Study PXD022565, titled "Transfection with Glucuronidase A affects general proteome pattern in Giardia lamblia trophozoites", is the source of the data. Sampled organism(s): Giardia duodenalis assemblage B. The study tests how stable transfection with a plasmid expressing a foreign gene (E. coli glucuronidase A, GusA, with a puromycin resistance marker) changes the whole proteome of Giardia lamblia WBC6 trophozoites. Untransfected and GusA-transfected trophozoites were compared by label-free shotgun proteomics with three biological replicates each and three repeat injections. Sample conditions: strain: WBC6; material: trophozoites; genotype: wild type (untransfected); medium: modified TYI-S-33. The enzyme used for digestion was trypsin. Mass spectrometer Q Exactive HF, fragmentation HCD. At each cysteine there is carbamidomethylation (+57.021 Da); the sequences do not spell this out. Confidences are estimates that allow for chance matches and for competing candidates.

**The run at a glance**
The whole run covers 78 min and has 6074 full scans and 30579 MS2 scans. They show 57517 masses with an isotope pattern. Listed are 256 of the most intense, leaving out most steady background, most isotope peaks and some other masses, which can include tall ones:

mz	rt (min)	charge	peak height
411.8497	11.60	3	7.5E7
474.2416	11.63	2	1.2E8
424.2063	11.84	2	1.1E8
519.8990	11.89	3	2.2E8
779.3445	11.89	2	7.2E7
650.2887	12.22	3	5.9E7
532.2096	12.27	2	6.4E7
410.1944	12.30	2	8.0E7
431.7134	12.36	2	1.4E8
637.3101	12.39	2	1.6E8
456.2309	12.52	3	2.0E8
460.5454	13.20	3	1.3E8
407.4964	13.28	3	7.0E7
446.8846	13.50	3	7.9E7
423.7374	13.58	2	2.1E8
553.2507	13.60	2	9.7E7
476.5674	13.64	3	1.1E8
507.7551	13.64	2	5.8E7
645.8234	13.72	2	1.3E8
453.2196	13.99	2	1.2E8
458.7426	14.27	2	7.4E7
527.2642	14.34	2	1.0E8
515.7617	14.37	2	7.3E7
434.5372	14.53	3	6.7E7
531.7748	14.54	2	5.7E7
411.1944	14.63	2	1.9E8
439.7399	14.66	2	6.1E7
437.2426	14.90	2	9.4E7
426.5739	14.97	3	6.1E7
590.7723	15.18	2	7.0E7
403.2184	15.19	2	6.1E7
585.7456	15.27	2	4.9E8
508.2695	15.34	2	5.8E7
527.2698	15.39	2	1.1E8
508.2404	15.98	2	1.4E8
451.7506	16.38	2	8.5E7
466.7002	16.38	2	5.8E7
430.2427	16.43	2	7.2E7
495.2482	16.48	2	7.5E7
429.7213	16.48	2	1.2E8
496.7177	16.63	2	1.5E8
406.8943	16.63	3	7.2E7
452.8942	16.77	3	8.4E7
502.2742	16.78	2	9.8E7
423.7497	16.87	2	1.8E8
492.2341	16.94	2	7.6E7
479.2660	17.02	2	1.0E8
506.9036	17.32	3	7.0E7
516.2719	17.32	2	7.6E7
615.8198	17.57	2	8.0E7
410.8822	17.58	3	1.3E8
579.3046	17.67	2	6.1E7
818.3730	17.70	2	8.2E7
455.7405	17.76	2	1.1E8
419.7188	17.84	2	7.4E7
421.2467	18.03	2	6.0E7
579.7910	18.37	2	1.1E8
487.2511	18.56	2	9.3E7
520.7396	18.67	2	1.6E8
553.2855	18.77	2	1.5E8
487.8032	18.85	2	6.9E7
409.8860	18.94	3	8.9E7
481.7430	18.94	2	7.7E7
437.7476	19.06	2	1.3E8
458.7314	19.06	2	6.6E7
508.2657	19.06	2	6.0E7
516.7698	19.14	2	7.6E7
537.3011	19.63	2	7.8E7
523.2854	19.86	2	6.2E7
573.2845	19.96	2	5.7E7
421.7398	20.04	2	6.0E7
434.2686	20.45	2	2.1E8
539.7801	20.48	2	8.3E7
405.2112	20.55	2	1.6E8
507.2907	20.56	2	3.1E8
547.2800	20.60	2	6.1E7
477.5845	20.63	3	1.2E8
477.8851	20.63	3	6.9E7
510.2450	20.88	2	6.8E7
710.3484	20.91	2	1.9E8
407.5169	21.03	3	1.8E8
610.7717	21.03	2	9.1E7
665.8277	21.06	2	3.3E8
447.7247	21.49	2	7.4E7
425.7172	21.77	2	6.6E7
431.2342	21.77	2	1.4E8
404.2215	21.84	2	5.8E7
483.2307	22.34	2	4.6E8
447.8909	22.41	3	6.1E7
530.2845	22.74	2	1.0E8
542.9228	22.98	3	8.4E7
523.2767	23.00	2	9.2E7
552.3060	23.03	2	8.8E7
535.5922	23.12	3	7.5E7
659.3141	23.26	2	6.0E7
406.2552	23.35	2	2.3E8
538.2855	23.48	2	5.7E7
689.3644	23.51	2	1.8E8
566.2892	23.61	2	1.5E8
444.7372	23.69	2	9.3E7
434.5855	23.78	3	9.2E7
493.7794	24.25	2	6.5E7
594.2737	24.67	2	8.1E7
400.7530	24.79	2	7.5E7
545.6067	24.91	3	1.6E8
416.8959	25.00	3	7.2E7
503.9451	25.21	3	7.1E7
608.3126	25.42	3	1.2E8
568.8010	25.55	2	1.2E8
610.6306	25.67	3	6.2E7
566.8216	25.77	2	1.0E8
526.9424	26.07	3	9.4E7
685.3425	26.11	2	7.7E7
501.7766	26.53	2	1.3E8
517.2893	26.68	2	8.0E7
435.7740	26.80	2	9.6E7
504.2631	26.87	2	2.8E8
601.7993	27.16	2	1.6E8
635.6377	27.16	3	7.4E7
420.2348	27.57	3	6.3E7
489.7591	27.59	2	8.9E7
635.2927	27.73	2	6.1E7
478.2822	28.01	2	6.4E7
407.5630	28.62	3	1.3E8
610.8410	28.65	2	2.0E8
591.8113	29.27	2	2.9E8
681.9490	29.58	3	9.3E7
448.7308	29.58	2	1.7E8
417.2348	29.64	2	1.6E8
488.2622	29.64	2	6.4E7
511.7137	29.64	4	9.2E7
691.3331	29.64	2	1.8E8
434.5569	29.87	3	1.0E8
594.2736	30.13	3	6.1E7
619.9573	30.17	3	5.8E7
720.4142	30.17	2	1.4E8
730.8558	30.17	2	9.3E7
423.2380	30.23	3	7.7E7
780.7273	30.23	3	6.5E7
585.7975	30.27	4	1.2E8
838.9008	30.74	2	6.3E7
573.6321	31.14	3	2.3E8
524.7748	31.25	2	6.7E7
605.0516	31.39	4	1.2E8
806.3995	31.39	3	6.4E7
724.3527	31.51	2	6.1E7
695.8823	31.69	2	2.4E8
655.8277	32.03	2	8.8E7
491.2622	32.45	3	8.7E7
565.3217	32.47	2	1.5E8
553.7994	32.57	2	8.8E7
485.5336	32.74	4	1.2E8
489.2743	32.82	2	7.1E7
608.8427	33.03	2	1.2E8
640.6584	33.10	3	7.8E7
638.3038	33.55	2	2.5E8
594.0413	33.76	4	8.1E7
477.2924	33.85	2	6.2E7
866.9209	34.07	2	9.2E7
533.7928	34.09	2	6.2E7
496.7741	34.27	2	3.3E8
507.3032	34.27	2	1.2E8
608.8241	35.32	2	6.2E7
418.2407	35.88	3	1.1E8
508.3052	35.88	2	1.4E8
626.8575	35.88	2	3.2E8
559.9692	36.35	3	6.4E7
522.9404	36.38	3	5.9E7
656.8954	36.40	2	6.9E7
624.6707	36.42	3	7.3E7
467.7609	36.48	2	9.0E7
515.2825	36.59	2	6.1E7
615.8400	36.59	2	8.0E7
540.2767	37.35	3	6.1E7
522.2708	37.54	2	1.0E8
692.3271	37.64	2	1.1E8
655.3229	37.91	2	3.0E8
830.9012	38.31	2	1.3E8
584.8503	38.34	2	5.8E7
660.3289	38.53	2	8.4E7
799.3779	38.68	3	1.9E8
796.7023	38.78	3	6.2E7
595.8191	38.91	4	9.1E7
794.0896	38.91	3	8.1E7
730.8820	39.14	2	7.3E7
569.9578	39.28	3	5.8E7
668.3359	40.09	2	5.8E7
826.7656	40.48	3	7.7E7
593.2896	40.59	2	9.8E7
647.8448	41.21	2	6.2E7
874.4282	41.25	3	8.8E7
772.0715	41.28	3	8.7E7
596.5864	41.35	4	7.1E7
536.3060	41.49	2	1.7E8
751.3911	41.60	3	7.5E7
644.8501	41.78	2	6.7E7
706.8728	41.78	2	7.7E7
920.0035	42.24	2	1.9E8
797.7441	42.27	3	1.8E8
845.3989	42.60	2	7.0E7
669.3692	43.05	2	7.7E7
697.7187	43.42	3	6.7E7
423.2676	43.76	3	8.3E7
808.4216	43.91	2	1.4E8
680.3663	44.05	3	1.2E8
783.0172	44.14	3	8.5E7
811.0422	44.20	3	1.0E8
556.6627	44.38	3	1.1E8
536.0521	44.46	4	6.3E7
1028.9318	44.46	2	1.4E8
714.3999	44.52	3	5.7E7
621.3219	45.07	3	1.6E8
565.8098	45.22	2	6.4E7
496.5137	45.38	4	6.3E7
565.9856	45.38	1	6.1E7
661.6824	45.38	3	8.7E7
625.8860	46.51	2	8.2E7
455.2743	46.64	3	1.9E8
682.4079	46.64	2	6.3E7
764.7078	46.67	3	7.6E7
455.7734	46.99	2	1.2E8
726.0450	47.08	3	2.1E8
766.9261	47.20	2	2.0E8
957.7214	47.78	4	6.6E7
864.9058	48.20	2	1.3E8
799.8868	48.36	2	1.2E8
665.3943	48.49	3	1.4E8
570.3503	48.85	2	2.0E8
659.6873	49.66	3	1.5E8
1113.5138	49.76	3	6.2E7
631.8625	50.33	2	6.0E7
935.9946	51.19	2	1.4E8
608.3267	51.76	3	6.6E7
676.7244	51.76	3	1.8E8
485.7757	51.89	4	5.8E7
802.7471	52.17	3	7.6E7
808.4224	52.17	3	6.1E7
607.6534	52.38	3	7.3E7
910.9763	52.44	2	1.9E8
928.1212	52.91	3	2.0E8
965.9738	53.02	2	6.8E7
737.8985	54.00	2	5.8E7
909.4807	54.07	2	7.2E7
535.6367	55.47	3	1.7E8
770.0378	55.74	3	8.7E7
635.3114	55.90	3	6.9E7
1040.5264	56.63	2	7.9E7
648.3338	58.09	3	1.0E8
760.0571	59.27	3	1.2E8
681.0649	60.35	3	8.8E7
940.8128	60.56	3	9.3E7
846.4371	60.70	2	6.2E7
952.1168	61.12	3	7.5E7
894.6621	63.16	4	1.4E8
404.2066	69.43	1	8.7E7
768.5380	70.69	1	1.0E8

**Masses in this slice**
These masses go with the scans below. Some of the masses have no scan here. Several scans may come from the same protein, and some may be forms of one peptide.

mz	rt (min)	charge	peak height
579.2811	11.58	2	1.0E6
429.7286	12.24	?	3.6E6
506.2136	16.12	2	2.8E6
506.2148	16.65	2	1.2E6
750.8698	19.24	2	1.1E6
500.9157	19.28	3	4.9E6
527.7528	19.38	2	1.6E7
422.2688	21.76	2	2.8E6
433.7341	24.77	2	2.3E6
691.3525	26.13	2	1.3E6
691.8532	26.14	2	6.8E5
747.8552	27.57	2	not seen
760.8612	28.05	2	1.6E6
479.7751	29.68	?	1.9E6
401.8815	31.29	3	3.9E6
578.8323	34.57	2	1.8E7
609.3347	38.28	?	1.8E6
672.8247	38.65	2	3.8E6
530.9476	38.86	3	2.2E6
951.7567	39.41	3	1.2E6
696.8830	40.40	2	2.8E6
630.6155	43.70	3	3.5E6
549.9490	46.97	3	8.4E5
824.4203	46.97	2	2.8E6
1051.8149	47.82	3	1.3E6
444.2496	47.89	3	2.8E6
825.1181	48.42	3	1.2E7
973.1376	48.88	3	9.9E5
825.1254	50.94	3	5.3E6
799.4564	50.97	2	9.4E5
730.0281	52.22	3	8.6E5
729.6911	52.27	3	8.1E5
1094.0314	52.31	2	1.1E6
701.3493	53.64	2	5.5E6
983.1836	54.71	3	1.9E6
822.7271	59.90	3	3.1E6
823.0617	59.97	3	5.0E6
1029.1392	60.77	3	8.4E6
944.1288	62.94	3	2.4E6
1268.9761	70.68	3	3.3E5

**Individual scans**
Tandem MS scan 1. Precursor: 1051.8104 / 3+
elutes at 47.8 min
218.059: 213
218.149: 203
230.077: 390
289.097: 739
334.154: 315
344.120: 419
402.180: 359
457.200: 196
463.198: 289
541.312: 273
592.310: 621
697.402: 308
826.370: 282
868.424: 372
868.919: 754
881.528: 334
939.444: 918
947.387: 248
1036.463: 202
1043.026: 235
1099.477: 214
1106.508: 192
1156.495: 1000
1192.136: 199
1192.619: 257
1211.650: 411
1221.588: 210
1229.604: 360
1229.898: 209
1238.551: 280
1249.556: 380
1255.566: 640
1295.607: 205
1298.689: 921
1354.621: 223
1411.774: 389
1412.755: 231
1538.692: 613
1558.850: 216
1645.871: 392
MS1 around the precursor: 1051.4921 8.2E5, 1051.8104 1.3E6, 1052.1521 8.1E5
Match: VRDFANSMDNVSLSDFVVGCPGNWNHSK as its M+1 isotope
Assignment confidence: 90%
Assignments: {"y8": 939.444, "y9": 1099.477, "y10": 1156.495, "y11": 1255.566, "y12": 1354.621, "b9": 1036.463, "b11": 1249.556, "b15^2": 826.370, "y11-NH3": 1238.551}

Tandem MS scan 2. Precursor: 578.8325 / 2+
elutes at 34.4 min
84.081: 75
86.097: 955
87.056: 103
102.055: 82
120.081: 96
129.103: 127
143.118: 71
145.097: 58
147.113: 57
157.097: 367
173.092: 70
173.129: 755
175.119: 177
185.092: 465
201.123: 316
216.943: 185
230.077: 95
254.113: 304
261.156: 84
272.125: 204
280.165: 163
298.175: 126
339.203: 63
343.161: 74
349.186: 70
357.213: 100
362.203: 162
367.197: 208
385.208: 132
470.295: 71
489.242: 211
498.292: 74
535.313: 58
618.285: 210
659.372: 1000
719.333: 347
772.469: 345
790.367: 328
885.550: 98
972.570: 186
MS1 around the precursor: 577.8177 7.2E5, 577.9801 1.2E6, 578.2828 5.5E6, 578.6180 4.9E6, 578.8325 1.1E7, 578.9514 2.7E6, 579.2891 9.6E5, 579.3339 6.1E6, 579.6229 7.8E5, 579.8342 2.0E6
Match: SPSILPSITNK
Assignment confidence: 99%
Assignments: {"y1": 147.113, "y2": 261.156, "y3": 362.203, "y6": 659.372, "y9": 972.570, "y10^2": 535.313, "b2": 185.092, "b3": 272.125, "b4": 385.208, "b5": 498.292, "y1-H2O": 129.103, "b3-H2O": 254.113, "b4-H2O": 367.197, "a2": 157.097, "a4": 357.213, "a5": 470.295, "int(PSI-H2O)": 280.165, "int(PSI)": 298.175, "Imm-K-NH3": 84.081, "Imm-L/I": 86.097, "Imm-N": 87.056}
Looks chimeric with: SLNDLETGIATENAER, 3+, precursor 578.28. Ions: y1 175.119, b2 201.123, y4 489.242, y5 618.285, y6 719.333, y7 790.367

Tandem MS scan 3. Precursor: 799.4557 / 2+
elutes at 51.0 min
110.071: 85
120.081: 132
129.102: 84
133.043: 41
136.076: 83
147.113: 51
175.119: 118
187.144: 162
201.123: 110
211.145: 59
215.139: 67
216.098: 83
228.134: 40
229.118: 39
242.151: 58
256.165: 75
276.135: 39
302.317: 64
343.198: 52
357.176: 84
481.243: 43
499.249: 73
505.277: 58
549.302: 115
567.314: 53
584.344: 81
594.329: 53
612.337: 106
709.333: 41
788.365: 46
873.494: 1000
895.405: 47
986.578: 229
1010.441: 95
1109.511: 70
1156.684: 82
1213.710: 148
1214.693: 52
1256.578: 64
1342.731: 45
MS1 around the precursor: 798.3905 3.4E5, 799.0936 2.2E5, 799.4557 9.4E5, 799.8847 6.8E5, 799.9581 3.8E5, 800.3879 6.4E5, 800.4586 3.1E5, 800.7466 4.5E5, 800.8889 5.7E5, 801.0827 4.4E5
Match: AALEGGLLPGGGVAFLR
Assignment confidence: 90%
Assignments: {"y1": 175.119, "y9": 873.494, "y10": 986.578, "y12": 1156.684, "y13": 1213.710, "b3": 256.165, "b6": 499.249, "b7": 612.337, "b6-H2O": 481.243, "b7-H2O": 594.329, "a7": 584.344, "int(LP)": 211.145, "int(GGL)": 228.134, "int(LEGG)": 357.176, "Imm-F": 120.081}
Looks chimeric with: TIQFVDWCPTGFK, 2+, precursor 799.89. Ions: y1 147.113, b2 215.139, b3 343.198, y5 549.302, y6 709.333, y8 1010.441, y9 1109.511, y10 1256.578

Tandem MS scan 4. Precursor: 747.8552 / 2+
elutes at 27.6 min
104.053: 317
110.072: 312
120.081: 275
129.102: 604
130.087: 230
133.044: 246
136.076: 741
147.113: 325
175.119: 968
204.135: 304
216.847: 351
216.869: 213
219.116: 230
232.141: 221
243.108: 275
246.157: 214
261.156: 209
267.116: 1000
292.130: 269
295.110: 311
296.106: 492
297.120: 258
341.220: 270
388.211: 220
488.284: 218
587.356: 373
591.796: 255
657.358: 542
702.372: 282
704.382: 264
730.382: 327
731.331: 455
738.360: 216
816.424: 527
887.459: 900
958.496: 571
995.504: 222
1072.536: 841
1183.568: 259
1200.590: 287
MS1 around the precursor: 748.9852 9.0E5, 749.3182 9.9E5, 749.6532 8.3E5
Match: MYQNAANDVELAR
Assignment confidence: 99%
Assignments: {"y1": 175.119, "y2": 246.157, "y4": 488.284, "y5": 587.356, "y6": 702.372, "y7": 816.424, "y8": 887.459, "y9": 958.496, "y10": 1072.536, "y11": 1200.590, "b2": 295.110, "y11-NH3": 1183.568, "y11-H2O^2": 591.796, "a2": 267.116, "int(QN)": 243.108, "int(YQ)": 292.130, "Imm-M": 104.053, "Imm-Y": 136.076}

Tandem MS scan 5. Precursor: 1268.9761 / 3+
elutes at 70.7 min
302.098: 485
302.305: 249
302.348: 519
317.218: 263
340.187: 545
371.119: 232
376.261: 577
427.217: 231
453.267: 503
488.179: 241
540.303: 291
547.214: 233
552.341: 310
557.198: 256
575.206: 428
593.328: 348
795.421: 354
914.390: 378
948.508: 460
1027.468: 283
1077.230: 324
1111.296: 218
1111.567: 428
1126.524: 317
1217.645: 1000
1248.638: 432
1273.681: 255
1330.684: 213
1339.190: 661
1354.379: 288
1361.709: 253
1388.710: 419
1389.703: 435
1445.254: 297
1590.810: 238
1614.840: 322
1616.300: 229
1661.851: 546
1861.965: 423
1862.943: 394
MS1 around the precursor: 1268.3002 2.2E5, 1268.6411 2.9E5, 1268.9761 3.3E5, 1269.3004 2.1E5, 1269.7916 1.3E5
Match: DGEWSPLELVNEPTFNISIAASALHYGQAVFEGLK as its M+2 isotope
Assignment confidence: 90%
Assignments: {"y3": 317.218, "y5": 593.328, "y9": 948.508, "y10": 1111.567, "y11": 1248.638, "y12": 1361.709, "y15": 1590.810, "y16": 1661.851, "y18": 1861.965, "y23^2": 1217.645, "y25^2": 1339.190, "y26^2": 1388.710, "y27^2": 1445.254, "y30^2": 1614.840, "b3": 302.098, "b4": 488.179, "b5": 575.206, "b8": 914.390, "b9": 1027.468, "b10": 1126.524, "y25-NH3^2": 1330.684, "b5-H2O": 557.198, "a5": 547.214, "int(PLE)": 340.187, "int(SPLE)": 427.217, "int(PLEL)": 453.267}

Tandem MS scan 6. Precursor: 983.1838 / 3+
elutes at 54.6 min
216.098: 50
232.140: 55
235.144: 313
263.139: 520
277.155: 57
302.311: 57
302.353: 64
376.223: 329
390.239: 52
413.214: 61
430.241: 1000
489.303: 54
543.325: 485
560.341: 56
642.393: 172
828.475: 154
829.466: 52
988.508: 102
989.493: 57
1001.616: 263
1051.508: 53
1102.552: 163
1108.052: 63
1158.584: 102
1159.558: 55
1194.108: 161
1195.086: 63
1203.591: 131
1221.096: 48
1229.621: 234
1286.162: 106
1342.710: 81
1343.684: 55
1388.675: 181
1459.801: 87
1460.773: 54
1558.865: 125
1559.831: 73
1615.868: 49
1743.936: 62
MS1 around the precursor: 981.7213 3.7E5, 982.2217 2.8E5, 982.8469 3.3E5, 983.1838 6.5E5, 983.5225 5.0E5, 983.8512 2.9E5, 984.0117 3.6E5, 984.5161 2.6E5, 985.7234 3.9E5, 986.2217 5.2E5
Match: VYLLAATLRPETMVGQTNCWVLPTGR as its M+1 isotope
Assignment confidence: 99%
Assignments: {"y2": 232.140, "y4": 430.241, "y5": 543.325, "y6": 642.393, "y7": 828.475, "y8": 988.508, "y9": 1102.552, "y10": 1203.591, "y12": 1388.675, "y18^2": 1051.508, "y19^2": 1108.052, "y20^2": 1158.584, "y21^2": 1194.108, "y22^2": 1229.621, "y23^2": 1286.162, "y24^2": 1342.710, "b2": 263.139, "b3": 376.223, "b4": 489.303, "b5": 560.341, "b9": 1001.616, "b13": 1459.801, "b14": 1558.865, "b15": 1615.868, "b16": 1743.936, "y4-NH3": 413.214, "y22-NH3^2": 1221.096, "a2": 235.144, "int(TN)": 216.098, "int(YL)": 277.155, "int(YLL)": 390.239}

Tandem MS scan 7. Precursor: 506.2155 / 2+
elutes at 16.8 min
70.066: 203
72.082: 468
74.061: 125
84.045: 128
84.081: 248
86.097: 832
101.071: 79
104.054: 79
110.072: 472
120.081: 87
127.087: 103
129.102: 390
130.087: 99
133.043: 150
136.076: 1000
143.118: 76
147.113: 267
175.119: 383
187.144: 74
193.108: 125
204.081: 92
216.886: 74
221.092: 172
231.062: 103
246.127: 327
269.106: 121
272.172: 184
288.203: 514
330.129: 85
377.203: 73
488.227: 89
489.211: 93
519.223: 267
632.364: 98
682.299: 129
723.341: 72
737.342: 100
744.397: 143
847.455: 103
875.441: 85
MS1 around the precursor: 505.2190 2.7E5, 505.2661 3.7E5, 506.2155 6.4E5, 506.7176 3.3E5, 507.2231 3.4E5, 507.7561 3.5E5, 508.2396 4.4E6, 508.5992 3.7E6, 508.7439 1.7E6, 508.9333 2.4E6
Match: DDVYPCSR
Assignment confidence: 80%
Could also be: something else - 20%
Assignments: {"y1": 175.119, "y5": 682.299, "b2": 231.062, "b3": 330.129, "Imm-P": 70.066, "Imm-V": 72.082, "Imm-C(cam)": 133.043, "Imm-Y": 136.076}

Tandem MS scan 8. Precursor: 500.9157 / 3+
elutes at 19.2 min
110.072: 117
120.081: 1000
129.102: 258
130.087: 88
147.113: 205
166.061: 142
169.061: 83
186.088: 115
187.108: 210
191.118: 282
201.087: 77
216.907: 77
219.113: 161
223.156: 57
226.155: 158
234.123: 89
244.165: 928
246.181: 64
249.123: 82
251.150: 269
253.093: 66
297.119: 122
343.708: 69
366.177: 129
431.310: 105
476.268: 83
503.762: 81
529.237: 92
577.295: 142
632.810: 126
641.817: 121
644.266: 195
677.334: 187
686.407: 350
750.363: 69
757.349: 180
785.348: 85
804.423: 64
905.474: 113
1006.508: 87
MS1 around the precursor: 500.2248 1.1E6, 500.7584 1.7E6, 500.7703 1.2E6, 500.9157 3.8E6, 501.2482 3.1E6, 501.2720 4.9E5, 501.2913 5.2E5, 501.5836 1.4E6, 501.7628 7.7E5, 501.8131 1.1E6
Match: FAEFTTEEDKRK
Assignment confidence: 99%
Assignments: {"y1": 147.113, "y3": 431.310, "y6": 804.423, "y7": 905.474, "y8": 1006.508, "y8^2": 503.762, "y9^2": 577.295, "y10^2": 641.817, "y11^2": 677.334, "b2": 219.113, "y1-H2O": 129.102, "y1-NH3": 130.087, "y10-H2O^2": 632.810, "a2": 191.118, "Imm-F": 120.081}
Looks chimeric with: IHDYIDPK, 2+, precursor 500.76. Ions: y2 244.165, b2 251.150, b3 366.177, b4 529.237, y6 750.363, b6 757.349

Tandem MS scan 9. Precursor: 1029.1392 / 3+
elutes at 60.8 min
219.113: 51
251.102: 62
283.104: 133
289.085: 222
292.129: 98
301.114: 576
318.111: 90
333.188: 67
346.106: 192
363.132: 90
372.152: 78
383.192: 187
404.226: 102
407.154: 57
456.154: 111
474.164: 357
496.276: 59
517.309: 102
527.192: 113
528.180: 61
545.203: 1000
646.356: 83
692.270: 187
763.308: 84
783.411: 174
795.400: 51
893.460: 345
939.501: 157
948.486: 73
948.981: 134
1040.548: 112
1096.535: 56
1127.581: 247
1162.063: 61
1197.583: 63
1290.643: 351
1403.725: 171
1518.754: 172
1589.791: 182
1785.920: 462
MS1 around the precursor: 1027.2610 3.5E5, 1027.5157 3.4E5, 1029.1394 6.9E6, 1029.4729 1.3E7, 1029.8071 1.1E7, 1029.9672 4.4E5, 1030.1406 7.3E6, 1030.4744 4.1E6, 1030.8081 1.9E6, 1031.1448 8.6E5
Match: (+42.01)-MDGQAFAMDYQPVADIYSTGVHEIASAR
Assignment confidence: 99%
Assignments: {"y3": 333.188, "y4": 404.226, "y5": 517.309, "y6": 646.356, "y7": 783.411, "y9": 939.501, "y10": 1040.548, "y11": 1127.581, "y12": 1290.643, "y13": 1403.725, "y14": 1518.754, "y15": 1589.791, "y15^2": 795.400, "y17": 1785.920, "y17^2": 893.460, "y20^2": 1096.535, "y21^2": 1162.063, "y22^2": 1197.583, "b2": 289.085, "b3": 346.106, "b4": 474.164, "b5": 545.203, "b6": 692.270, "b7": 763.308, "y18-H2O^2": 948.486, "y18-NH3^2": 948.981, "b4-H2O": 456.154, "b5-H2O": 527.192, "b5-NH3": 528.180, "a3": 318.111, "int(AF)": 219.113, "int(YS)": 251.102, "int(YQ)": 292.129, "int(DGQ)": 301.114, "int(DGQA)": 372.152, "int(PVAD)": 383.192, "int(DYQ)": 407.154, "int(PVADI)": 496.276}

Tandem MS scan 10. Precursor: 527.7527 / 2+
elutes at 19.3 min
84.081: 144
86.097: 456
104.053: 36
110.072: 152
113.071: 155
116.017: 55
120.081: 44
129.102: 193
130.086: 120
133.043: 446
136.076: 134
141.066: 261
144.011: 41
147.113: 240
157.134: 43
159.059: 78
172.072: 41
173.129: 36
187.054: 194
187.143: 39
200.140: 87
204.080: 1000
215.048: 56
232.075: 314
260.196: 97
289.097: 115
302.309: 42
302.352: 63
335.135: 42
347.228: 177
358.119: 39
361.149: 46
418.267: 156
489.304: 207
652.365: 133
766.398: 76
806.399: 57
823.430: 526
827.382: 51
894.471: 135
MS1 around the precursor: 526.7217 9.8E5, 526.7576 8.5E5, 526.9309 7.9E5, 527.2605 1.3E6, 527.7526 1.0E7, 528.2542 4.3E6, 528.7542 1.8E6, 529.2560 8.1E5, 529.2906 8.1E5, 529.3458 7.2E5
Match: CAGNYAASLK
Assignment confidence: 99%
Assignments: {"y1": 147.113, "y2": 260.196, "y3": 347.228, "y4": 418.267, "y5": 489.304, "y6": 652.365, "y8": 823.430, "y9": 894.471, "b2": 232.075, "b3": 289.097, "y1-H2O": 129.102, "y1-NH3": 130.086, "y8-NH3": 806.399, "a1": 133.043, "a2": 204.080, "int(GN)": 172.072, "int(GNY)": 335.135, "Imm-K-NH3": 84.081, "Imm-L/I": 86.097, "Imm-Y": 136.076}

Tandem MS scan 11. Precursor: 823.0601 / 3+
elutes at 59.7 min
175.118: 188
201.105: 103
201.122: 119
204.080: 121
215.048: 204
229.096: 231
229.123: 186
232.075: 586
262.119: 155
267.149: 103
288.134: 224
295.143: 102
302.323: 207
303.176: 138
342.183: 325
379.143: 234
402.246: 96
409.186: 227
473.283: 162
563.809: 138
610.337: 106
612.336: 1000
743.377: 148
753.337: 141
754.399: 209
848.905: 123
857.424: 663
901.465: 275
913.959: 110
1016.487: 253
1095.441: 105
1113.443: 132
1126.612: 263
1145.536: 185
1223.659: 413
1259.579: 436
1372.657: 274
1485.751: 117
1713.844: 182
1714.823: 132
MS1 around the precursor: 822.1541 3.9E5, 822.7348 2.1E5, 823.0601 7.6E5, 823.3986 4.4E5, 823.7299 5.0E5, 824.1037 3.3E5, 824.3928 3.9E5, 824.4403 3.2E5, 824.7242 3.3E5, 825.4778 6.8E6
Match: ACFFNLPMLLNEDFGSHAVQR as its M+1 isotope
Assignment confidence: 99%
Assignments: {"y1": 175.118, "y2": 303.176, "y3": 402.246, "y4": 473.283, "y5": 610.337, "y7": 754.399, "y8": 901.465, "y9": 1016.487, "y10": 1145.536, "y11": 1259.579, "y12": 1372.657, "y13": 1485.751, "y13^2": 743.377, "y15": 1713.844, "y15^2": 857.424, "y16^2": 913.959, "b2": 232.075, "b3": 379.143, "b6": 753.337, "y15-NH3^2": 848.905, "a2": 204.080, "int(FN)": 262.119, "int(FF-CO)": 267.149, "int(FF)": 295.143, "int(LPM)": 342.183, "int(FFN)": 409.186}

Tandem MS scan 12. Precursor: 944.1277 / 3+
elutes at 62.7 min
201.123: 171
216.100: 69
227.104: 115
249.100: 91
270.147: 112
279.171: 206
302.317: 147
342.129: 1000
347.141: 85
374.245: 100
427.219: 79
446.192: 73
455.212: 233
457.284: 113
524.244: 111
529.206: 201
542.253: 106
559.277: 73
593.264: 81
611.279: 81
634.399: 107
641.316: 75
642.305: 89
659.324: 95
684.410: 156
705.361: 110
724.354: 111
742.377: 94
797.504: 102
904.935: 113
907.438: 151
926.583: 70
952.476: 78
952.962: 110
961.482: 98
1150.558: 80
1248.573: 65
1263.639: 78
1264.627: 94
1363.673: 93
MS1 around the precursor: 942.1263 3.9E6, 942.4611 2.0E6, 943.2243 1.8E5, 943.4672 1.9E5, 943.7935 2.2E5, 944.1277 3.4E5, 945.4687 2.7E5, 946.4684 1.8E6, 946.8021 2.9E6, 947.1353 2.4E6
Match: QSMQAITDKFNVTTENLPEDLSSLF as its M+2 isotope
Assignment confidence: 90%
Assignments: {"y2": 279.171, "y8": 907.438, "y11": 1263.639, "b2": 216.100, "b3": 347.141, "b6": 659.324, "b10": 1150.558, "b11": 1264.627, "b12": 1363.673, "b16^2": 904.935, "b17^2": 961.482, "b5-NH3": 529.206, "b6-H2O": 641.316, "b6-NH3": 642.305, "b13-NH3^2": 724.354, "b17-H2O^2": 952.476, "b17-NH3^2": 952.962, "int(PED)": 342.129, "int(TTEN)": 446.192, "int(PEDLS)": 542.253}

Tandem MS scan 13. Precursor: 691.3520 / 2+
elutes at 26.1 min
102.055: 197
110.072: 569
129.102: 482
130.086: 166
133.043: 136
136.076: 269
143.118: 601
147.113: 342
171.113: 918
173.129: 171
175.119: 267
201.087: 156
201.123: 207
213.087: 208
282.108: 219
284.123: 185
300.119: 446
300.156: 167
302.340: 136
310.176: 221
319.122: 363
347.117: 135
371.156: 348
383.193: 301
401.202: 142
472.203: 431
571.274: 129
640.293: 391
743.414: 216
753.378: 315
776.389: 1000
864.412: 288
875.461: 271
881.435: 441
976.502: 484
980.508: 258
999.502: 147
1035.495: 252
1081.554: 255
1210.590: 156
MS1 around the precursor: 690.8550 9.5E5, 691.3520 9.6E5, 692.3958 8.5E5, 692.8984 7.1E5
Match: VAETVQLSNEYK as its M+1 isotope
Assignment confidence: 99%
Assignments: {"y1": 147.113, "y2": 310.176, "y5": 640.293, "y6": 753.378, "y7": 881.435, "y8": 980.508, "y9": 1081.554, "y10": 1210.590, "b2": 171.113, "b3": 300.156, "b4": 401.202, "y1-H2O": 129.102, "y1-NH3": 130.086, "y7-NH3": 864.412, "b4-H2O": 383.193, "a2": 143.118, "int(TV-CO)": 173.129, "int(AE)": 201.087, "int(TV)": 201.123, "Imm-E": 102.055, "Imm-Y": 136.076}

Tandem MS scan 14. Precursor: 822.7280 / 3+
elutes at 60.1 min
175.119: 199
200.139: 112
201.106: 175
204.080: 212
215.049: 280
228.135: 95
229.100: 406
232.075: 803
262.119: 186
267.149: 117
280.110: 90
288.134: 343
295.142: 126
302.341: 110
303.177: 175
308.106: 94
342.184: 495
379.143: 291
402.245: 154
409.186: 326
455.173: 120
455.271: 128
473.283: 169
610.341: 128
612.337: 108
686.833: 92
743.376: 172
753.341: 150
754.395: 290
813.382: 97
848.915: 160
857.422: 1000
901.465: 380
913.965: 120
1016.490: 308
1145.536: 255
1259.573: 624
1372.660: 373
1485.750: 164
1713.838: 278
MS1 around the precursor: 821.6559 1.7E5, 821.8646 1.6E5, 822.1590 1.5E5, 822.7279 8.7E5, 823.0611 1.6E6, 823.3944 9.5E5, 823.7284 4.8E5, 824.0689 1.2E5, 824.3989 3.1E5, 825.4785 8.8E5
Match: ACFFNLPMLLNEDFGSHAVQR
Assignment confidence: 99%
Assignments: {"y1": 175.119, "y2": 303.177, "y3": 402.245, "y4": 473.283, "y5": 610.341, "y7": 754.395, "y8": 901.465, "y9": 1016.490, "y10": 1145.536, "y11": 1259.573, "y12": 1372.660, "y12^2": 686.833, "y13": 1485.750, "y13^2": 743.376, "y15": 1713.838, "y15^2": 857.422, "y16^2": 913.965, "b2": 232.075, "b3": 379.143, "b6": 753.341, "y4-H2O": 455.271, "y15-NH3^2": 848.915, "a2": 204.080, "int(NL-CO)": 200.139, "int(PM-CO)": 201.106, "int(NL)": 228.135, "int(PM)": 229.100, "int(FN)": 262.119, "int(FF-CO)": 267.149, "int(CF-CO)": 280.110, "int(FF)": 295.142, "int(CF)": 308.106, "int(LPM)": 342.184, "int(FFN)": 409.186, "int(CFF)": 455.173}

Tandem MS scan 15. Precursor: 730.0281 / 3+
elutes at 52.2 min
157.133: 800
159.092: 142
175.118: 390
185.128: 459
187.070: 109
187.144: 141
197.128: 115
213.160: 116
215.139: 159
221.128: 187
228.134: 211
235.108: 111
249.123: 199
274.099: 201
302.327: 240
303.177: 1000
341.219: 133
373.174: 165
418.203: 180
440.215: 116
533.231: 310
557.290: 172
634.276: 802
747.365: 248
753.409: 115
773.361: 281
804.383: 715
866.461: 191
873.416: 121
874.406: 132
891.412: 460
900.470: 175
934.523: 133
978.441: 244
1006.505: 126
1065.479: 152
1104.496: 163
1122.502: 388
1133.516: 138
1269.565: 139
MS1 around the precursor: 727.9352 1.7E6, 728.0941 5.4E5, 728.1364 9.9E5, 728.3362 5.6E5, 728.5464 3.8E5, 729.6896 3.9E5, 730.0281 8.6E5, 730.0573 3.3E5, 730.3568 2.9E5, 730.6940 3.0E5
Match: ALTGDVITFFGSSSGLTDDQR as its M+1 isotope
Assignment confidence: 99%
Assignments: {"y1": 175.118, "y2": 303.177, "y3": 418.203, "y4": 533.231, "y5": 634.276, "y6": 747.365, "y7": 804.383, "y8": 891.412, "y9": 978.441, "y10": 1065.479, "y11": 1122.502, "y12": 1269.565, "b2": 185.128, "b6": 557.290, "y11-H2O": 1104.496, "b5-H2O": 440.215, "b8-H2O": 753.409, "b9-H2O": 900.470, "a2": 157.133, "int(LT-CO)": 187.144, "int(LT-H2O)": 197.128, "int(VI)": 213.160, "int(LT)": 215.139, "int(TF-CO)": 221.128, "int(TF)": 249.123, "int(TGDV)": 373.174}

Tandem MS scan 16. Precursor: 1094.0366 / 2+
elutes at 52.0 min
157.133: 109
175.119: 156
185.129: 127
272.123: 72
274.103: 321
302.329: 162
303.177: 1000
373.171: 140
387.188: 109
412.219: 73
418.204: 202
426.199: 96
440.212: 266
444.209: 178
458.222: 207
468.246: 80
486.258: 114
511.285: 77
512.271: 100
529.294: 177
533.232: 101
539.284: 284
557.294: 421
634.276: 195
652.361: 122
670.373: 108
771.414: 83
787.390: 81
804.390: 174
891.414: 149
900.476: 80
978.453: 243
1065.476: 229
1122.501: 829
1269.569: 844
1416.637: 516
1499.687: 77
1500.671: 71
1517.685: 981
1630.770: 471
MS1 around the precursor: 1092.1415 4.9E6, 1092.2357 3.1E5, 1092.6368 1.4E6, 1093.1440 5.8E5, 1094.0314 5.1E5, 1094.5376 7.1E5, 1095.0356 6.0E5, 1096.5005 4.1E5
Match: ALTGDVITFFGSSSGLTDDQR
Assignment confidence: 99%
Assignments: {"y1": 175.119, "y2": 303.177, "y3": 418.204, "y4": 533.232, "y5": 634.276, "y7": 804.390, "y8": 891.414, "y9": 978.453, "y10": 1065.476, "y11": 1122.501, "y12": 1269.569, "y13": 1416.637, "y14": 1517.685, "y15": 1630.770, "b2": 185.129, "b5": 458.222, "b6": 557.294, "b7": 670.373, "y14-H2O": 1499.687, "y14-NH3": 1500.671, "b5-H2O": 440.212, "b6-H2O": 539.284, "b7-H2O": 652.361, "b9-H2O": 900.476, "a2": 157.133, "a6": 529.294, "int(GDV)": 272.123, "int(TGD)": 274.103, "int(TGDV)": 373.171, "int(LTGD)": 387.188}

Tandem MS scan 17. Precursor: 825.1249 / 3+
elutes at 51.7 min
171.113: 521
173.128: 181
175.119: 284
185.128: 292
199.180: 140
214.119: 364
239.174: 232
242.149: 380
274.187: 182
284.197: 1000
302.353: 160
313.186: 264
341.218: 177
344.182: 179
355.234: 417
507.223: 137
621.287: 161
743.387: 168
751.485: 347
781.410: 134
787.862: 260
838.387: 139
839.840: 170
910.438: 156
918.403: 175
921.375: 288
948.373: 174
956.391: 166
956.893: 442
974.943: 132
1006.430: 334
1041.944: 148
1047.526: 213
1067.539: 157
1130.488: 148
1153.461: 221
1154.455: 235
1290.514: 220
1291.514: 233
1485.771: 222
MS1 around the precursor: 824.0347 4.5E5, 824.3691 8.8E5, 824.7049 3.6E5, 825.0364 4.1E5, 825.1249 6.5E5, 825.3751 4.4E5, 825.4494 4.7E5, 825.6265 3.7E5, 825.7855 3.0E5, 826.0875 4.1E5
Match: ISHVSTGGGASLELLQGDPLPGVIR
Assignment confidence: 60%
Could also be: something else - 40%
Assignments: {"y1": 175.119, "y7": 751.485, "b12": 1067.539, "a2": 173.128}

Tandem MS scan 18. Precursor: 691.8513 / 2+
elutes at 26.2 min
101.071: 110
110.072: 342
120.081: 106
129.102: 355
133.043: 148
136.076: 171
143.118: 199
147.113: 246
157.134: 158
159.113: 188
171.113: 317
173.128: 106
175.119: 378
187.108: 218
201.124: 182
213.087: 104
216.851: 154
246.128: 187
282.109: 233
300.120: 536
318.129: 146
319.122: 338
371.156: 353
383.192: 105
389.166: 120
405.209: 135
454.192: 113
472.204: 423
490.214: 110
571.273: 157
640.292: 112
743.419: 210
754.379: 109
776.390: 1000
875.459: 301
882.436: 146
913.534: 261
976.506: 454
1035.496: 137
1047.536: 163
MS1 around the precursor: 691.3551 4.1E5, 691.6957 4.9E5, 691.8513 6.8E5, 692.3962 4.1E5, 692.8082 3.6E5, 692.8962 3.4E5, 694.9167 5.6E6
Match: VAETVQ(+0.98)LSNEYK as its M+1 isotope
Assignment confidence: 40%
Could also be: something else - 60%
Assignments: {"y1": 147.113, "y5": 640.292, "y7": 882.436, "b2": 171.113, "y1-H2O": 129.102, "b4-H2O": 383.192, "a2": 143.118, "Imm-Y": 136.076}

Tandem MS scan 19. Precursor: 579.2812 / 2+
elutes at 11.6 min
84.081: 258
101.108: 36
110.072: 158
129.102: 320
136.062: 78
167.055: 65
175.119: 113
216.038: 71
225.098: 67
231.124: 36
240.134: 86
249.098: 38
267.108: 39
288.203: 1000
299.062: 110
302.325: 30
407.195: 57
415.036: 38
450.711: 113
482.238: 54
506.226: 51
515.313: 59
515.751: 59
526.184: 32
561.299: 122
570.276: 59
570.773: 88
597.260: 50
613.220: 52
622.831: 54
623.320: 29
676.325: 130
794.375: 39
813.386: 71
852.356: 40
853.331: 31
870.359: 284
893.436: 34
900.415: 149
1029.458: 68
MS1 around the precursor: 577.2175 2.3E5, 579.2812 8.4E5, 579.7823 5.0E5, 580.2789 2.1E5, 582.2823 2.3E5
Match: KESHDSADLR
Assignment confidence: 99%
Assignments: {"y1": 175.119, "y2": 288.203, "y5": 561.299, "y6": 676.325, "y7": 813.386, "y7^2": 407.195, "y8": 900.415, "y8^2": 450.711, "y9": 1029.458, "b4": 482.238, "b5": 597.260, "b8": 870.359, "y9-H2O^2": 506.226, "b2-H2O": 240.134, "b8-H2O": 852.356, "b8-NH3": 853.331, "a1": 101.108, "prec-H2O^2": 570.276, "prec-NH3^2": 570.773, "int(SH)": 225.098, "Imm-K-NH3": 84.081, "Imm-H": 110.072}

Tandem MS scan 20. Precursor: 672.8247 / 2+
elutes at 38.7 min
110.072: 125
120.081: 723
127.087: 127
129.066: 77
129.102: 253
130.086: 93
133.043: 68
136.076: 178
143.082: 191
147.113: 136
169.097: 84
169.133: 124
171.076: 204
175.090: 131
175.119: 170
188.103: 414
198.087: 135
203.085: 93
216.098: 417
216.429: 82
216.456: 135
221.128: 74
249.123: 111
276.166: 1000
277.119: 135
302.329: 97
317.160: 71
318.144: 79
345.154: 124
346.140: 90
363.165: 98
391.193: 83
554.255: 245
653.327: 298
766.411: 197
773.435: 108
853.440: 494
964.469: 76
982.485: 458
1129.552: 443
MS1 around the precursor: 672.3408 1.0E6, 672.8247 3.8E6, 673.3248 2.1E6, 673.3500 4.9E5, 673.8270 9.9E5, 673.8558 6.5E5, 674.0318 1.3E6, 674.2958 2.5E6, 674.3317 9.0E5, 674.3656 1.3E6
Match: NTFESLVYDTR
Assignment confidence: 99%
Assignments: {"y1": 175.119, "y2": 276.166, "y3": 391.193, "y4": 554.255, "y5": 653.327, "y6": 766.411, "y7": 853.440, "y8": 982.485, "y9": 1129.552, "b2": 216.098, "b3": 363.165, "y8-H2O": 964.469, "b2-H2O": 198.087, "b3-H2O": 345.154, "b3-NH3": 346.140, "a2": 188.103, "int(TF-CO)": 221.128, "int(TF)": 249.123, "int(FE)": 277.119, "Imm-F": 120.081, "Imm-Y": 136.076}

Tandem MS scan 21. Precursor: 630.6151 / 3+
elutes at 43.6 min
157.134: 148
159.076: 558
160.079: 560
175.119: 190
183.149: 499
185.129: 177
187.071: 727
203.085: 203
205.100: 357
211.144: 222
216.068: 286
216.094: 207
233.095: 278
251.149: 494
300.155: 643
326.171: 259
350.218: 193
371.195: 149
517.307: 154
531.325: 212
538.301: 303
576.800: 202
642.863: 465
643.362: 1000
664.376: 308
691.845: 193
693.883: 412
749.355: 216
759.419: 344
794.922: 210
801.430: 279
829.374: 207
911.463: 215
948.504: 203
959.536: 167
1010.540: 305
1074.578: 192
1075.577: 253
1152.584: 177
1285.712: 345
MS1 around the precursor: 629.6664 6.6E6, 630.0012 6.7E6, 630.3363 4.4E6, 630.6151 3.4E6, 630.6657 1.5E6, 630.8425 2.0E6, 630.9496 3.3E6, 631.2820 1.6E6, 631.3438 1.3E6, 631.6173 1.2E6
Match: MTCDTEGFFHFTQIR
Assignment confidence: 70%
Could also be: MTCDTEGFFHFTQLR - 30%
I/L variants: identical fragment masses.
Assignments under the best match: {"y1": 175.119, "y4": 517.307, "y5": 664.376, "y6": 801.430, "y7": 948.504, "y9": 1152.584, "y9^2": 576.800, "y11^2": 691.845, "y12^2": 749.355, "y13^2": 829.374, "b2": 233.095, "a2": 205.100}
Looks chimeric with: DALAMTPIDTVLDKQQK, 3+, precursor 629.67. Ions: b2 187.071, b3 300.155, b4 371.195, y4 531.325, y9 1074.578

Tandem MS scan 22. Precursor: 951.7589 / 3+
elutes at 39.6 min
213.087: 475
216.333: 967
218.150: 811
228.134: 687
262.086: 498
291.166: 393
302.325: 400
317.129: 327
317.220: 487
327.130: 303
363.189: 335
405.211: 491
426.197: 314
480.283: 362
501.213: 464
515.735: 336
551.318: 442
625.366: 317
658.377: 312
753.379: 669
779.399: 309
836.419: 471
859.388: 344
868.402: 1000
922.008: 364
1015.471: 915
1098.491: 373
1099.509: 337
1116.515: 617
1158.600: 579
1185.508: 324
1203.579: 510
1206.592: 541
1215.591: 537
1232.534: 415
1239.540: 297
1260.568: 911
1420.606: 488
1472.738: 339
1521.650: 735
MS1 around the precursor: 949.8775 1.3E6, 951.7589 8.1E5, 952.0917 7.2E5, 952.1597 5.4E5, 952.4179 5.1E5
Match: MAPGSMQTSGINGVTCGSTFDSDAYVAK as its M+1 isotope
Assignment confidence: 85%
Could also be: something else - 15%
Assignments: {"y2": 218.150, "y3": 317.220, "y4": 480.283, "y5": 551.318, "y7": 753.379, "y8": 868.402, "y9": 1015.471, "y10": 1116.515, "y12": 1260.568, "y13": 1420.606, "y14": 1521.650, "b13": 1232.534, "y8-NH3^2": 426.197, "y10-H2O": 1098.491, "y10-NH3": 1099.509, "y24-H2O^2": 1239.540, "int(IN)": 228.134, "int(TC)": 262.086, "int(AYVA)": 405.211, "int(PGSMQ)": 501.213}

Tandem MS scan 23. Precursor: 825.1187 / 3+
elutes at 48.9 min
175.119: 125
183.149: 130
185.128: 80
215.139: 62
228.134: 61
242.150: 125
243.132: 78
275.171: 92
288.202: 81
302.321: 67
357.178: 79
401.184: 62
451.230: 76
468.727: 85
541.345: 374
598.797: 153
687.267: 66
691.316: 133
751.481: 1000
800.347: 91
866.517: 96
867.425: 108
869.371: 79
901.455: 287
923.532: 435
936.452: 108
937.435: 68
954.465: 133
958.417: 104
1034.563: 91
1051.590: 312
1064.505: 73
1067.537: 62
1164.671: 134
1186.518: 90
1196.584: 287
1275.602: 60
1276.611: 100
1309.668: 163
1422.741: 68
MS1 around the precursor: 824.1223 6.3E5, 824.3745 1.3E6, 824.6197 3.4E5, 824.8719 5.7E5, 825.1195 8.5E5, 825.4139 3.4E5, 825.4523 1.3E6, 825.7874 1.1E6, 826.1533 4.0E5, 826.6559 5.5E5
Match: ISHVSTGGGASLELLQGDPLPGVIR
Assignment confidence: 99%
Assignments: {"y1": 175.119, "y2": 288.202, "y5": 541.345, "y7": 751.481, "y8": 866.517, "y9": 923.532, "y10": 1051.590, "y11": 1164.671, "b10": 867.425, "b11": 954.465, "b12": 1067.537, "b13": 1196.584, "b13^2": 598.797, "b14": 1309.668, "b15": 1422.741, "y10-NH3": 1034.563, "b11-H2O": 936.452, "b11-H2O^2": 468.727, "b19-H2O^2": 901.455, "int(LE-CO)": 215.139, "int(LQ)": 242.150, "int(LE)": 243.132}

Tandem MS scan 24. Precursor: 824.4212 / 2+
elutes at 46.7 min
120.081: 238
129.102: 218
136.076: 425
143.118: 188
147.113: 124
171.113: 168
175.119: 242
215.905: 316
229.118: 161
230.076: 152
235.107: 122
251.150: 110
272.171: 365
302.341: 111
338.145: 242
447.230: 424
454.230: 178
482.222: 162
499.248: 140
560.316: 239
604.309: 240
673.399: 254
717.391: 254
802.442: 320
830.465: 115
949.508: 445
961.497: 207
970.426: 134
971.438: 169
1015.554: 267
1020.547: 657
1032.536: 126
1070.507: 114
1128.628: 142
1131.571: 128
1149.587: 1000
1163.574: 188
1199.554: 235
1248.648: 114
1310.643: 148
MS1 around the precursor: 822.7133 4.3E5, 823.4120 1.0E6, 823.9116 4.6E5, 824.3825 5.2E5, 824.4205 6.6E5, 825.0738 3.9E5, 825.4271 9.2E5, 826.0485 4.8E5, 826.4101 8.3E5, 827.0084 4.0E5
Match: GIDNVEAFELIGGASR
Assignment confidence: 99%
Assignments: {"y1": 175.119, "y5": 447.230, "y6": 560.316, "y7": 673.399, "y8": 802.442, "y9": 949.508, "y10": 1020.547, "y11": 1149.587, "y12": 1248.648, "b2": 171.113, "b5": 499.248, "y11-H2O": 1131.571, "b5-NH3": 482.222, "b10-H2O": 1070.507, "a2": 143.118, "int(ID)": 229.118, "int(DN)": 230.076, "Imm-F": 120.081}

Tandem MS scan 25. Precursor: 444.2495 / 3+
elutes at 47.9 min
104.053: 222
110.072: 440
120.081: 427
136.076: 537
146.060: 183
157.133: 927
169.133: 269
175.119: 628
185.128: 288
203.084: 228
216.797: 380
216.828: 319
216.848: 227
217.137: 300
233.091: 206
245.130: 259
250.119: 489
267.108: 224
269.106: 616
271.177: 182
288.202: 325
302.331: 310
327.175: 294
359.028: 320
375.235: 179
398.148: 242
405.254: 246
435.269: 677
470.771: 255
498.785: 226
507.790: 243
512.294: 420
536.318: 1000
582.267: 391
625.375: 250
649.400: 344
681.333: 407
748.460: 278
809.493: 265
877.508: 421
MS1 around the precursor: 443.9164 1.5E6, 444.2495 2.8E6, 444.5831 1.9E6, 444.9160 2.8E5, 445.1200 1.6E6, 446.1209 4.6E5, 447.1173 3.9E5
Match: NYLMAILHTVR
Assignment confidence: 95%
Assignments: {"y1": 175.119, "y3": 375.235, "y4": 512.294, "y5": 625.375, "y7": 809.493, "y7^2": 405.254, "y8^2": 470.771, "a2": 250.119, "Imm-M": 104.053, "Imm-H": 110.072, "Imm-Y": 136.076}
Looks chimeric with: ALMHEVLTFLR, 3+, precursor 443.92. Ions: b2 185.128, y2 288.202, y3 435.269, y4 536.318, b5 582.267, y5 649.400, b6 681.333, y7 877.508

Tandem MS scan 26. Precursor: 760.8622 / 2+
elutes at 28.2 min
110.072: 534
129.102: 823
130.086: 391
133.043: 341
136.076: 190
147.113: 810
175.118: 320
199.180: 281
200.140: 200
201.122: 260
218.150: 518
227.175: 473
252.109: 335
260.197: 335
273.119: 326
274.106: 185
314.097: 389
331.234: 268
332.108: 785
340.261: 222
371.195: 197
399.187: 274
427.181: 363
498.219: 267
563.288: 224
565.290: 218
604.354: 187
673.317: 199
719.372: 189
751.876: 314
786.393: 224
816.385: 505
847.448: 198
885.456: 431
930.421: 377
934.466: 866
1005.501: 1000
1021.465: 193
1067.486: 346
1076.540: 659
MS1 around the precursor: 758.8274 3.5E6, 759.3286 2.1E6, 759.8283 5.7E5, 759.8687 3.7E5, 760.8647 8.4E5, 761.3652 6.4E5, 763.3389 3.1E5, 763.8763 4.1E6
Match: ESDLAASQDCIIAK
Assignment confidence: 90%
Assignments: {"y1": 147.113, "y2": 218.150, "y3": 331.234, "y5": 604.354, "y6": 719.372, "y8": 934.466, "y9": 1005.501, "y10": 1076.540, "b3": 332.108, "y1-H2O": 129.102, "y1-NH3": 130.086, "y2-H2O": 200.140, "y2-NH3": 201.122, "b3-H2O": 314.097, "b4-H2O": 427.181, "b5-H2O": 498.219, "int(II-CO)": 199.180, "int(II)": 227.175, "int(DLAA)": 371.195, "Imm-C(cam)": 133.043}

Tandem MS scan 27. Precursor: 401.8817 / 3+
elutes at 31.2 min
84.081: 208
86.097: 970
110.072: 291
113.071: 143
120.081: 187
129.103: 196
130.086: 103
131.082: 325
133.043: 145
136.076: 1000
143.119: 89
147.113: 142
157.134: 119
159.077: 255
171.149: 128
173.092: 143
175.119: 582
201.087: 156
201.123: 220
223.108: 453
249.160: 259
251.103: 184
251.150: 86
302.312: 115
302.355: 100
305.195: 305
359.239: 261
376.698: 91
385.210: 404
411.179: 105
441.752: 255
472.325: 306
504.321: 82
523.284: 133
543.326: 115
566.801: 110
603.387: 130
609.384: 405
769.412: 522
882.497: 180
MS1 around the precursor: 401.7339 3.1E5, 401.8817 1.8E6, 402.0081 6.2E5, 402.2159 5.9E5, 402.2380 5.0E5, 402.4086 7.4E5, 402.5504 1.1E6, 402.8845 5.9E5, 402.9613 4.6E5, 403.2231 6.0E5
Match: ASYLCHLAIR
Assignment confidence: 99%
Assignments: {"y1": 175.119, "y3": 359.239, "y4": 472.325, "y5": 609.384, "y5^2": 305.195, "y6": 769.412, "y6^2": 385.210, "y7": 882.497, "y7^2": 441.752, "y8^2": 523.284, "y9^2": 566.801, "b2": 159.077, "y6-NH3^2": 376.698, "a2": 131.082, "int(SY-CO)": 223.108, "int(SY)": 251.103, "int(HL)": 251.150, "int(LCH)": 411.179, "Imm-L/I": 86.097, "Imm-H": 110.072, "Imm-C(cam)": 133.043, "Imm-Y": 136.076}

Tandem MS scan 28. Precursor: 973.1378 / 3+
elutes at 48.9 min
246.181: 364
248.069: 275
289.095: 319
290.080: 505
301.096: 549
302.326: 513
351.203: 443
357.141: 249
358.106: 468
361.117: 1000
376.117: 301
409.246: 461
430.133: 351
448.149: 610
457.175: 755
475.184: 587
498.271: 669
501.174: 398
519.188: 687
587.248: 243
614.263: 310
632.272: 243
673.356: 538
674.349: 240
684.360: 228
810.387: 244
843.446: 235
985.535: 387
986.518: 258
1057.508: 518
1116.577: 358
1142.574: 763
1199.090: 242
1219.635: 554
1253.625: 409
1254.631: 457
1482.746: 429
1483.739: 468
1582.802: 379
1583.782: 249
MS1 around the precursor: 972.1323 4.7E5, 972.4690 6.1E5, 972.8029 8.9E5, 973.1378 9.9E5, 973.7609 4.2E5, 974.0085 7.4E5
Match: ASCEALGLTCN(+0.98)GVVTQHMAAAVTYYVK as its M+2 isotope
Assignment confidence: 80%
Could also be: ASCEALGLTCNGVVTQ(+0.98)HMAAAVTYYVK as its M+2 isotope - 10%
Assignments under the best match: {"y2": 246.181, "y3": 409.246, "y5": 673.356, "y9": 985.535, "y10": 1116.577, "y11": 1253.625, "y13": 1482.746, "y19^2": 1057.508, "y22^2": 1199.090, "b4": 448.149, "b5": 519.188, "b6": 632.272, "b3-H2O": 301.096, "b5-H2O": 501.174, "b6-H2O": 614.263, "int(SC)": 248.069, "int(CE)": 290.080, "int(CEA)": 361.117, "y11 13C": 1254.631, "y13 13C": 1483.739}

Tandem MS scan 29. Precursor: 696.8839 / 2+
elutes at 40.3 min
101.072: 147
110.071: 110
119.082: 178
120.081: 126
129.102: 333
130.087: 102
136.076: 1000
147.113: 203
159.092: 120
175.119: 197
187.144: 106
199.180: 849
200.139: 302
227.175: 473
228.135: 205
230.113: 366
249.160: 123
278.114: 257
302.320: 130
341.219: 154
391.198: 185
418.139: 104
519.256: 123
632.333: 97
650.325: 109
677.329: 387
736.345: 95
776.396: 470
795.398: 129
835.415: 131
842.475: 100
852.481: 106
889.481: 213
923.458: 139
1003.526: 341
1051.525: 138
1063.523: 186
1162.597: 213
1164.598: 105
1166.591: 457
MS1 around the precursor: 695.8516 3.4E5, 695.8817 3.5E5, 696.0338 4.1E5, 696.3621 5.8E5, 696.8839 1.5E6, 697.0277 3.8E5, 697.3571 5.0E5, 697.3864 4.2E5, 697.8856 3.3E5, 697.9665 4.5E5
Match: ILYNLVCEQIK
Assignment confidence: 99%
Assignments: {"y1": 147.113, "y5": 677.329, "y6": 776.396, "y7": 889.481, "y8": 1003.526, "y9": 1166.591, "b2": 227.175, "y1-H2O": 129.102, "y1-NH3": 130.087, "a2": 199.180, "int(NL-CO)": 200.139, "int(NL)": 228.135, "int(YN)": 278.114, "int(LYN)": 391.198, "int(CEQ)": 418.139, "Imm-Q": 101.072, "Imm-Y": 136.076}

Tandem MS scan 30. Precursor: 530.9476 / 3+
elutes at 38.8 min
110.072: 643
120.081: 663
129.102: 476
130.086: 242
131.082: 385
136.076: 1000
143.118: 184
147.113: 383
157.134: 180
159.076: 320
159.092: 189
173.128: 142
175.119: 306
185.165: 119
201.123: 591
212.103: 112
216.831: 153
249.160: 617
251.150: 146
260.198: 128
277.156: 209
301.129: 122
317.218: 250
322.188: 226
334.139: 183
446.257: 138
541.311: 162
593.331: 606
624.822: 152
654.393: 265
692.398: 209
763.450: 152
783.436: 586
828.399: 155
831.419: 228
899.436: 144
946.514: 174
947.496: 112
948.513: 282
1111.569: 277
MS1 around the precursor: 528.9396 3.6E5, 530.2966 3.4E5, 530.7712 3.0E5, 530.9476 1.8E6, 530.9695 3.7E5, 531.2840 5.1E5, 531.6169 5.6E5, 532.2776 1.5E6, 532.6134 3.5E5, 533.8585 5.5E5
Match: ASALHYGQAVFEGLK
Assignment confidence: 99%
Assignments: {"y1": 147.113, "y2": 260.198, "y3": 317.218, "y4": 446.257, "y5": 593.331, "y6": 692.398, "y9": 948.513, "y10": 1111.569, "y11^2": 624.822, "b2": 159.076, "b8": 828.399, "b9": 899.436, "y1-H2O": 129.102, "y1-NH3": 130.086, "b3-H2O": 212.103, "a2": 131.082, "int(LH)": 251.150, "int(HY)": 301.129, "int(ALH)": 322.188, "int(FEG)": 334.139, "Imm-H": 110.072, "Imm-F": 120.081, "Imm-Y": 136.076}

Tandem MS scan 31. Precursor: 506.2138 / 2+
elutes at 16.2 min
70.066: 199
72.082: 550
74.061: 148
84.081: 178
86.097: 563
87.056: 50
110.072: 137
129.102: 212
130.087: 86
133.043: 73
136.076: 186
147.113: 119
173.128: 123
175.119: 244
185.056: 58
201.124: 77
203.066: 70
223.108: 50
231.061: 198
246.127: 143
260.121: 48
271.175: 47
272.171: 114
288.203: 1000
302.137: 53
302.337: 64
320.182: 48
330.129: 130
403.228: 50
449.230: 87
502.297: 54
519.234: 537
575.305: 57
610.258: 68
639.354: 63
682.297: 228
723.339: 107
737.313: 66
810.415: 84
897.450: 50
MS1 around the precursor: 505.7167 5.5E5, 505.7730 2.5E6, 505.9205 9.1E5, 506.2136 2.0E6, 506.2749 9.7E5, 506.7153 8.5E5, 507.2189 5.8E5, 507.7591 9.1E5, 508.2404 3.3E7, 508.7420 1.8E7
Match: DDVYPCSR
Assignment confidence: 99%
Assignments: {"y1": 175.119, "y4": 519.234, "y4^2": 260.121, "y5": 682.297, "b2": 231.061, "b3": 330.129, "a2": 203.066, "a3": 302.137, "Imm-P": 70.066, "Imm-V": 72.082, "Imm-C(cam)": 133.043, "Imm-Y": 136.076}
Looks chimeric with: LSGNHVDIR, 2+, precursor 505.77. Ions: b2 201.124, y2 288.203, y3 403.228, y4 502.297, y5 639.354, b7 723.339, y8 897.450

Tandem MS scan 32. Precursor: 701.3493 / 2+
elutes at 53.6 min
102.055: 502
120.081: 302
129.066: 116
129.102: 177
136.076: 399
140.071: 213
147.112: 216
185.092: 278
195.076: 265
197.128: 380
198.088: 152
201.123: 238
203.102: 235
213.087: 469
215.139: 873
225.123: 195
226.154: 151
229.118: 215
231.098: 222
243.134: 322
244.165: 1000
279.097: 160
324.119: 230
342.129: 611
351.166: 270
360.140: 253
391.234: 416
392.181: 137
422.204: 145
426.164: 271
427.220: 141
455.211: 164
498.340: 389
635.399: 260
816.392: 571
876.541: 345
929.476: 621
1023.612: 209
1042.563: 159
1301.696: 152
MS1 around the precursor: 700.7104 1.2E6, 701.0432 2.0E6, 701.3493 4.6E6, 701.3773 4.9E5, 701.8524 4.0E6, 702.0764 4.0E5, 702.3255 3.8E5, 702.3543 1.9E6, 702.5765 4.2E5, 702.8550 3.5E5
Match: ETEIIDYFFPK
Assignment confidence: 99%
Assignments: {"y1": 147.112, "y2": 244.165, "y3": 391.234, "y6": 816.392, "y7": 929.476, "y8": 1042.563, "b2": 231.098, "b3": 360.140, "y1-H2O": 129.102, "y2-H2O": 226.154, "b2-H2O": 213.087, "b3-H2O": 342.129, "b4-H2O": 455.211, "a1": 102.055, "a2": 203.102, "int(ID-CO)": 201.123, "int(EI-CO)": 215.139, "int(EI-H2O)": 225.123, "int(ID)": 229.118, "int(EI)": 243.134, "int(DY)": 279.097, "int(IDY)": 392.181, "int(DYF)": 426.164, "Imm-F": 120.081, "Imm-Y": 136.076}

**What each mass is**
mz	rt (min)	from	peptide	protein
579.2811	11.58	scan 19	KESHDSADLR	105/110 kDa heat shock protein/ nucleotide-binding domain (A0A132NRB3)
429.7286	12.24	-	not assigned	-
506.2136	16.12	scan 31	DDVYPCSR	105/110 kDa heat shock protein/ nucleotide-binding domain (A0A132NRB3)
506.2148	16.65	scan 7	DDVYPCSR (uncertain)	105/110 kDa heat shock protein/ nucleotide-binding domain (A0A132NRB3), if the peptide is right
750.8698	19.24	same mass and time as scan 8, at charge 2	FAEFTTEEDKRK	105/110 kDa heat shock protein/ nucleotide-binding domain (A0A132NRB3)
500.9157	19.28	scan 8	FAEFTTEEDKRK	105/110 kDa heat shock protein/ nucleotide-binding domain (A0A132NRB3)
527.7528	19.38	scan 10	CAGNYAASLK	Branched-chain amino acid aminotransferase lateral transfer candidate (A0A132NQP5)
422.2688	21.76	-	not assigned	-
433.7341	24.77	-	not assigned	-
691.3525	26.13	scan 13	VAETVQLSNEYK as its M+1 isotope	-
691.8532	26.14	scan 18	VAETVQ(+0.98)LSNEYK as its M+1 isotope (only a guess)	-
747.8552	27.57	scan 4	MYQNAANDVELAR	-
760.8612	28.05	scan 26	ESDLAASQDCIIAK	-
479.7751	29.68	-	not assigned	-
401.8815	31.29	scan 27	ASYLCHLAIR	-
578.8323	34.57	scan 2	SPSILPSITNK	Branched-chain amino acid aminotransferase lateral transfer candidate (A0A132NQP5)
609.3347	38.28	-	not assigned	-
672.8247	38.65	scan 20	NTFESLVYDTR	105/110 kDa heat shock protein/ nucleotide-binding domain (A0A132NRB3)
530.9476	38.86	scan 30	ASALHYGQAVFEGLK	Branched-chain amino acid aminotransferase lateral transfer candidate (A0A132NQP5)
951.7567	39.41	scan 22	MAPGSMQTSGINGVTCGSTFDSDAYVAK as its M+1 isotope	-
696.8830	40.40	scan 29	ILYNLVCEQIK	105/110 kDa heat shock protein/ nucleotide-binding domain (A0A132NRB3)
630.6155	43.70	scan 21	MTCDTEGFFHFTQIR (I or L uncertain)	105/110 kDa heat shock protein/ nucleotide-binding domain (A0A132NRB3)
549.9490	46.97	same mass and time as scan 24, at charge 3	GIDNVEAFELIGGASR	105/110 kDa heat shock protein/ nucleotide-binding domain (A0A132NRB3)
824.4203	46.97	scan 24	GIDNVEAFELIGGASR	105/110 kDa heat shock protein/ nucleotide-binding domain (A0A132NRB3)
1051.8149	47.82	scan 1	VRDFANSMDNVSLSDFVVGCPGNWNHSK as its M+1 isotope	105/110 kDa heat shock protein/ nucleotide-binding domain (A0A132NRB3)
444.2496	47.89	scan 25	NYLMAILHTVR	-
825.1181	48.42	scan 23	ISHVSTGGGASLELLQGDPLPGVIR	-
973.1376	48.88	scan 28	ASCEALGLTCN(+0.98)GVVTQHMAAAVTYYVK as its M+2 isotope (uncertain)	105/110 kDa heat shock protein/ nucleotide-binding domain (A0A132NRB3)
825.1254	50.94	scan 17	ISHVSTGGGASLELLQGDPLPGVIR (uncertain)	-
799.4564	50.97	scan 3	AALEGGLLPGGGVAFLR	-
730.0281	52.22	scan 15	ALTGDVITFFGSSSGLTDDQR as its M+1 isotope	-
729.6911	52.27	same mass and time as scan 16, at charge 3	ALTGDVITFFGSSSGLTDDQR	-
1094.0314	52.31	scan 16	ALTGDVITFFGSSSGLTDDQR	-
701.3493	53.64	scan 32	ETEIIDYFFPK	-
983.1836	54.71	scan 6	VYLLAATLRPETMVGQTNCWVLPTGR as its M+1 isotope	-
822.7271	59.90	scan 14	ACFFNLPMLLNEDFGSHAVQR	105/110 kDa heat shock protein/ nucleotide-binding domain (A0A132NRB3)
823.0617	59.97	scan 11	ACFFNLPMLLNEDFGSHAVQR as its M+1 isotope	105/110 kDa heat shock protein/ nucleotide-binding domain (A0A132NRB3)
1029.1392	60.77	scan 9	(+42.01)-MDGQAFAMDYQPVADIYSTGVHEIASAR	-
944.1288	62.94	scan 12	QSMQAITDKFNVTTENLPEDLSSLF as its M+2 isotope	-
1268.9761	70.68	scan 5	DGEWSPLELVNEPTFNISIAASALHYGQAVFEGLK as its M+2 isotope	Branched-chain amino acid aminotransferase lateral transfer candidate (A0A132NQP5)

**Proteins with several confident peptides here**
- Scans 1, 8, 11, 14, 19, 20, 21, 24, 28, 29 and 31: 10 peptides of 105/110 kDa heat shock protein/ nucleotide-binding domain (QR46_3420, A0A132NRB3). These scans cover residues 62-82, 127-154, 160-186, 244-254, 340-355, 440-447, 512-526, 674-684, 692-703 and 745-754 of its 845 residues. Scan 7 may belong here too.
- Scans 2, 5, 10 and 30: 4 peptides of Branched-chain amino acid aminotransferase lateral transfer candidate (QR46_3552, A0A132NQP5). These scans cover residues 30-64, 188-197 and 253-263 of its 355 residues.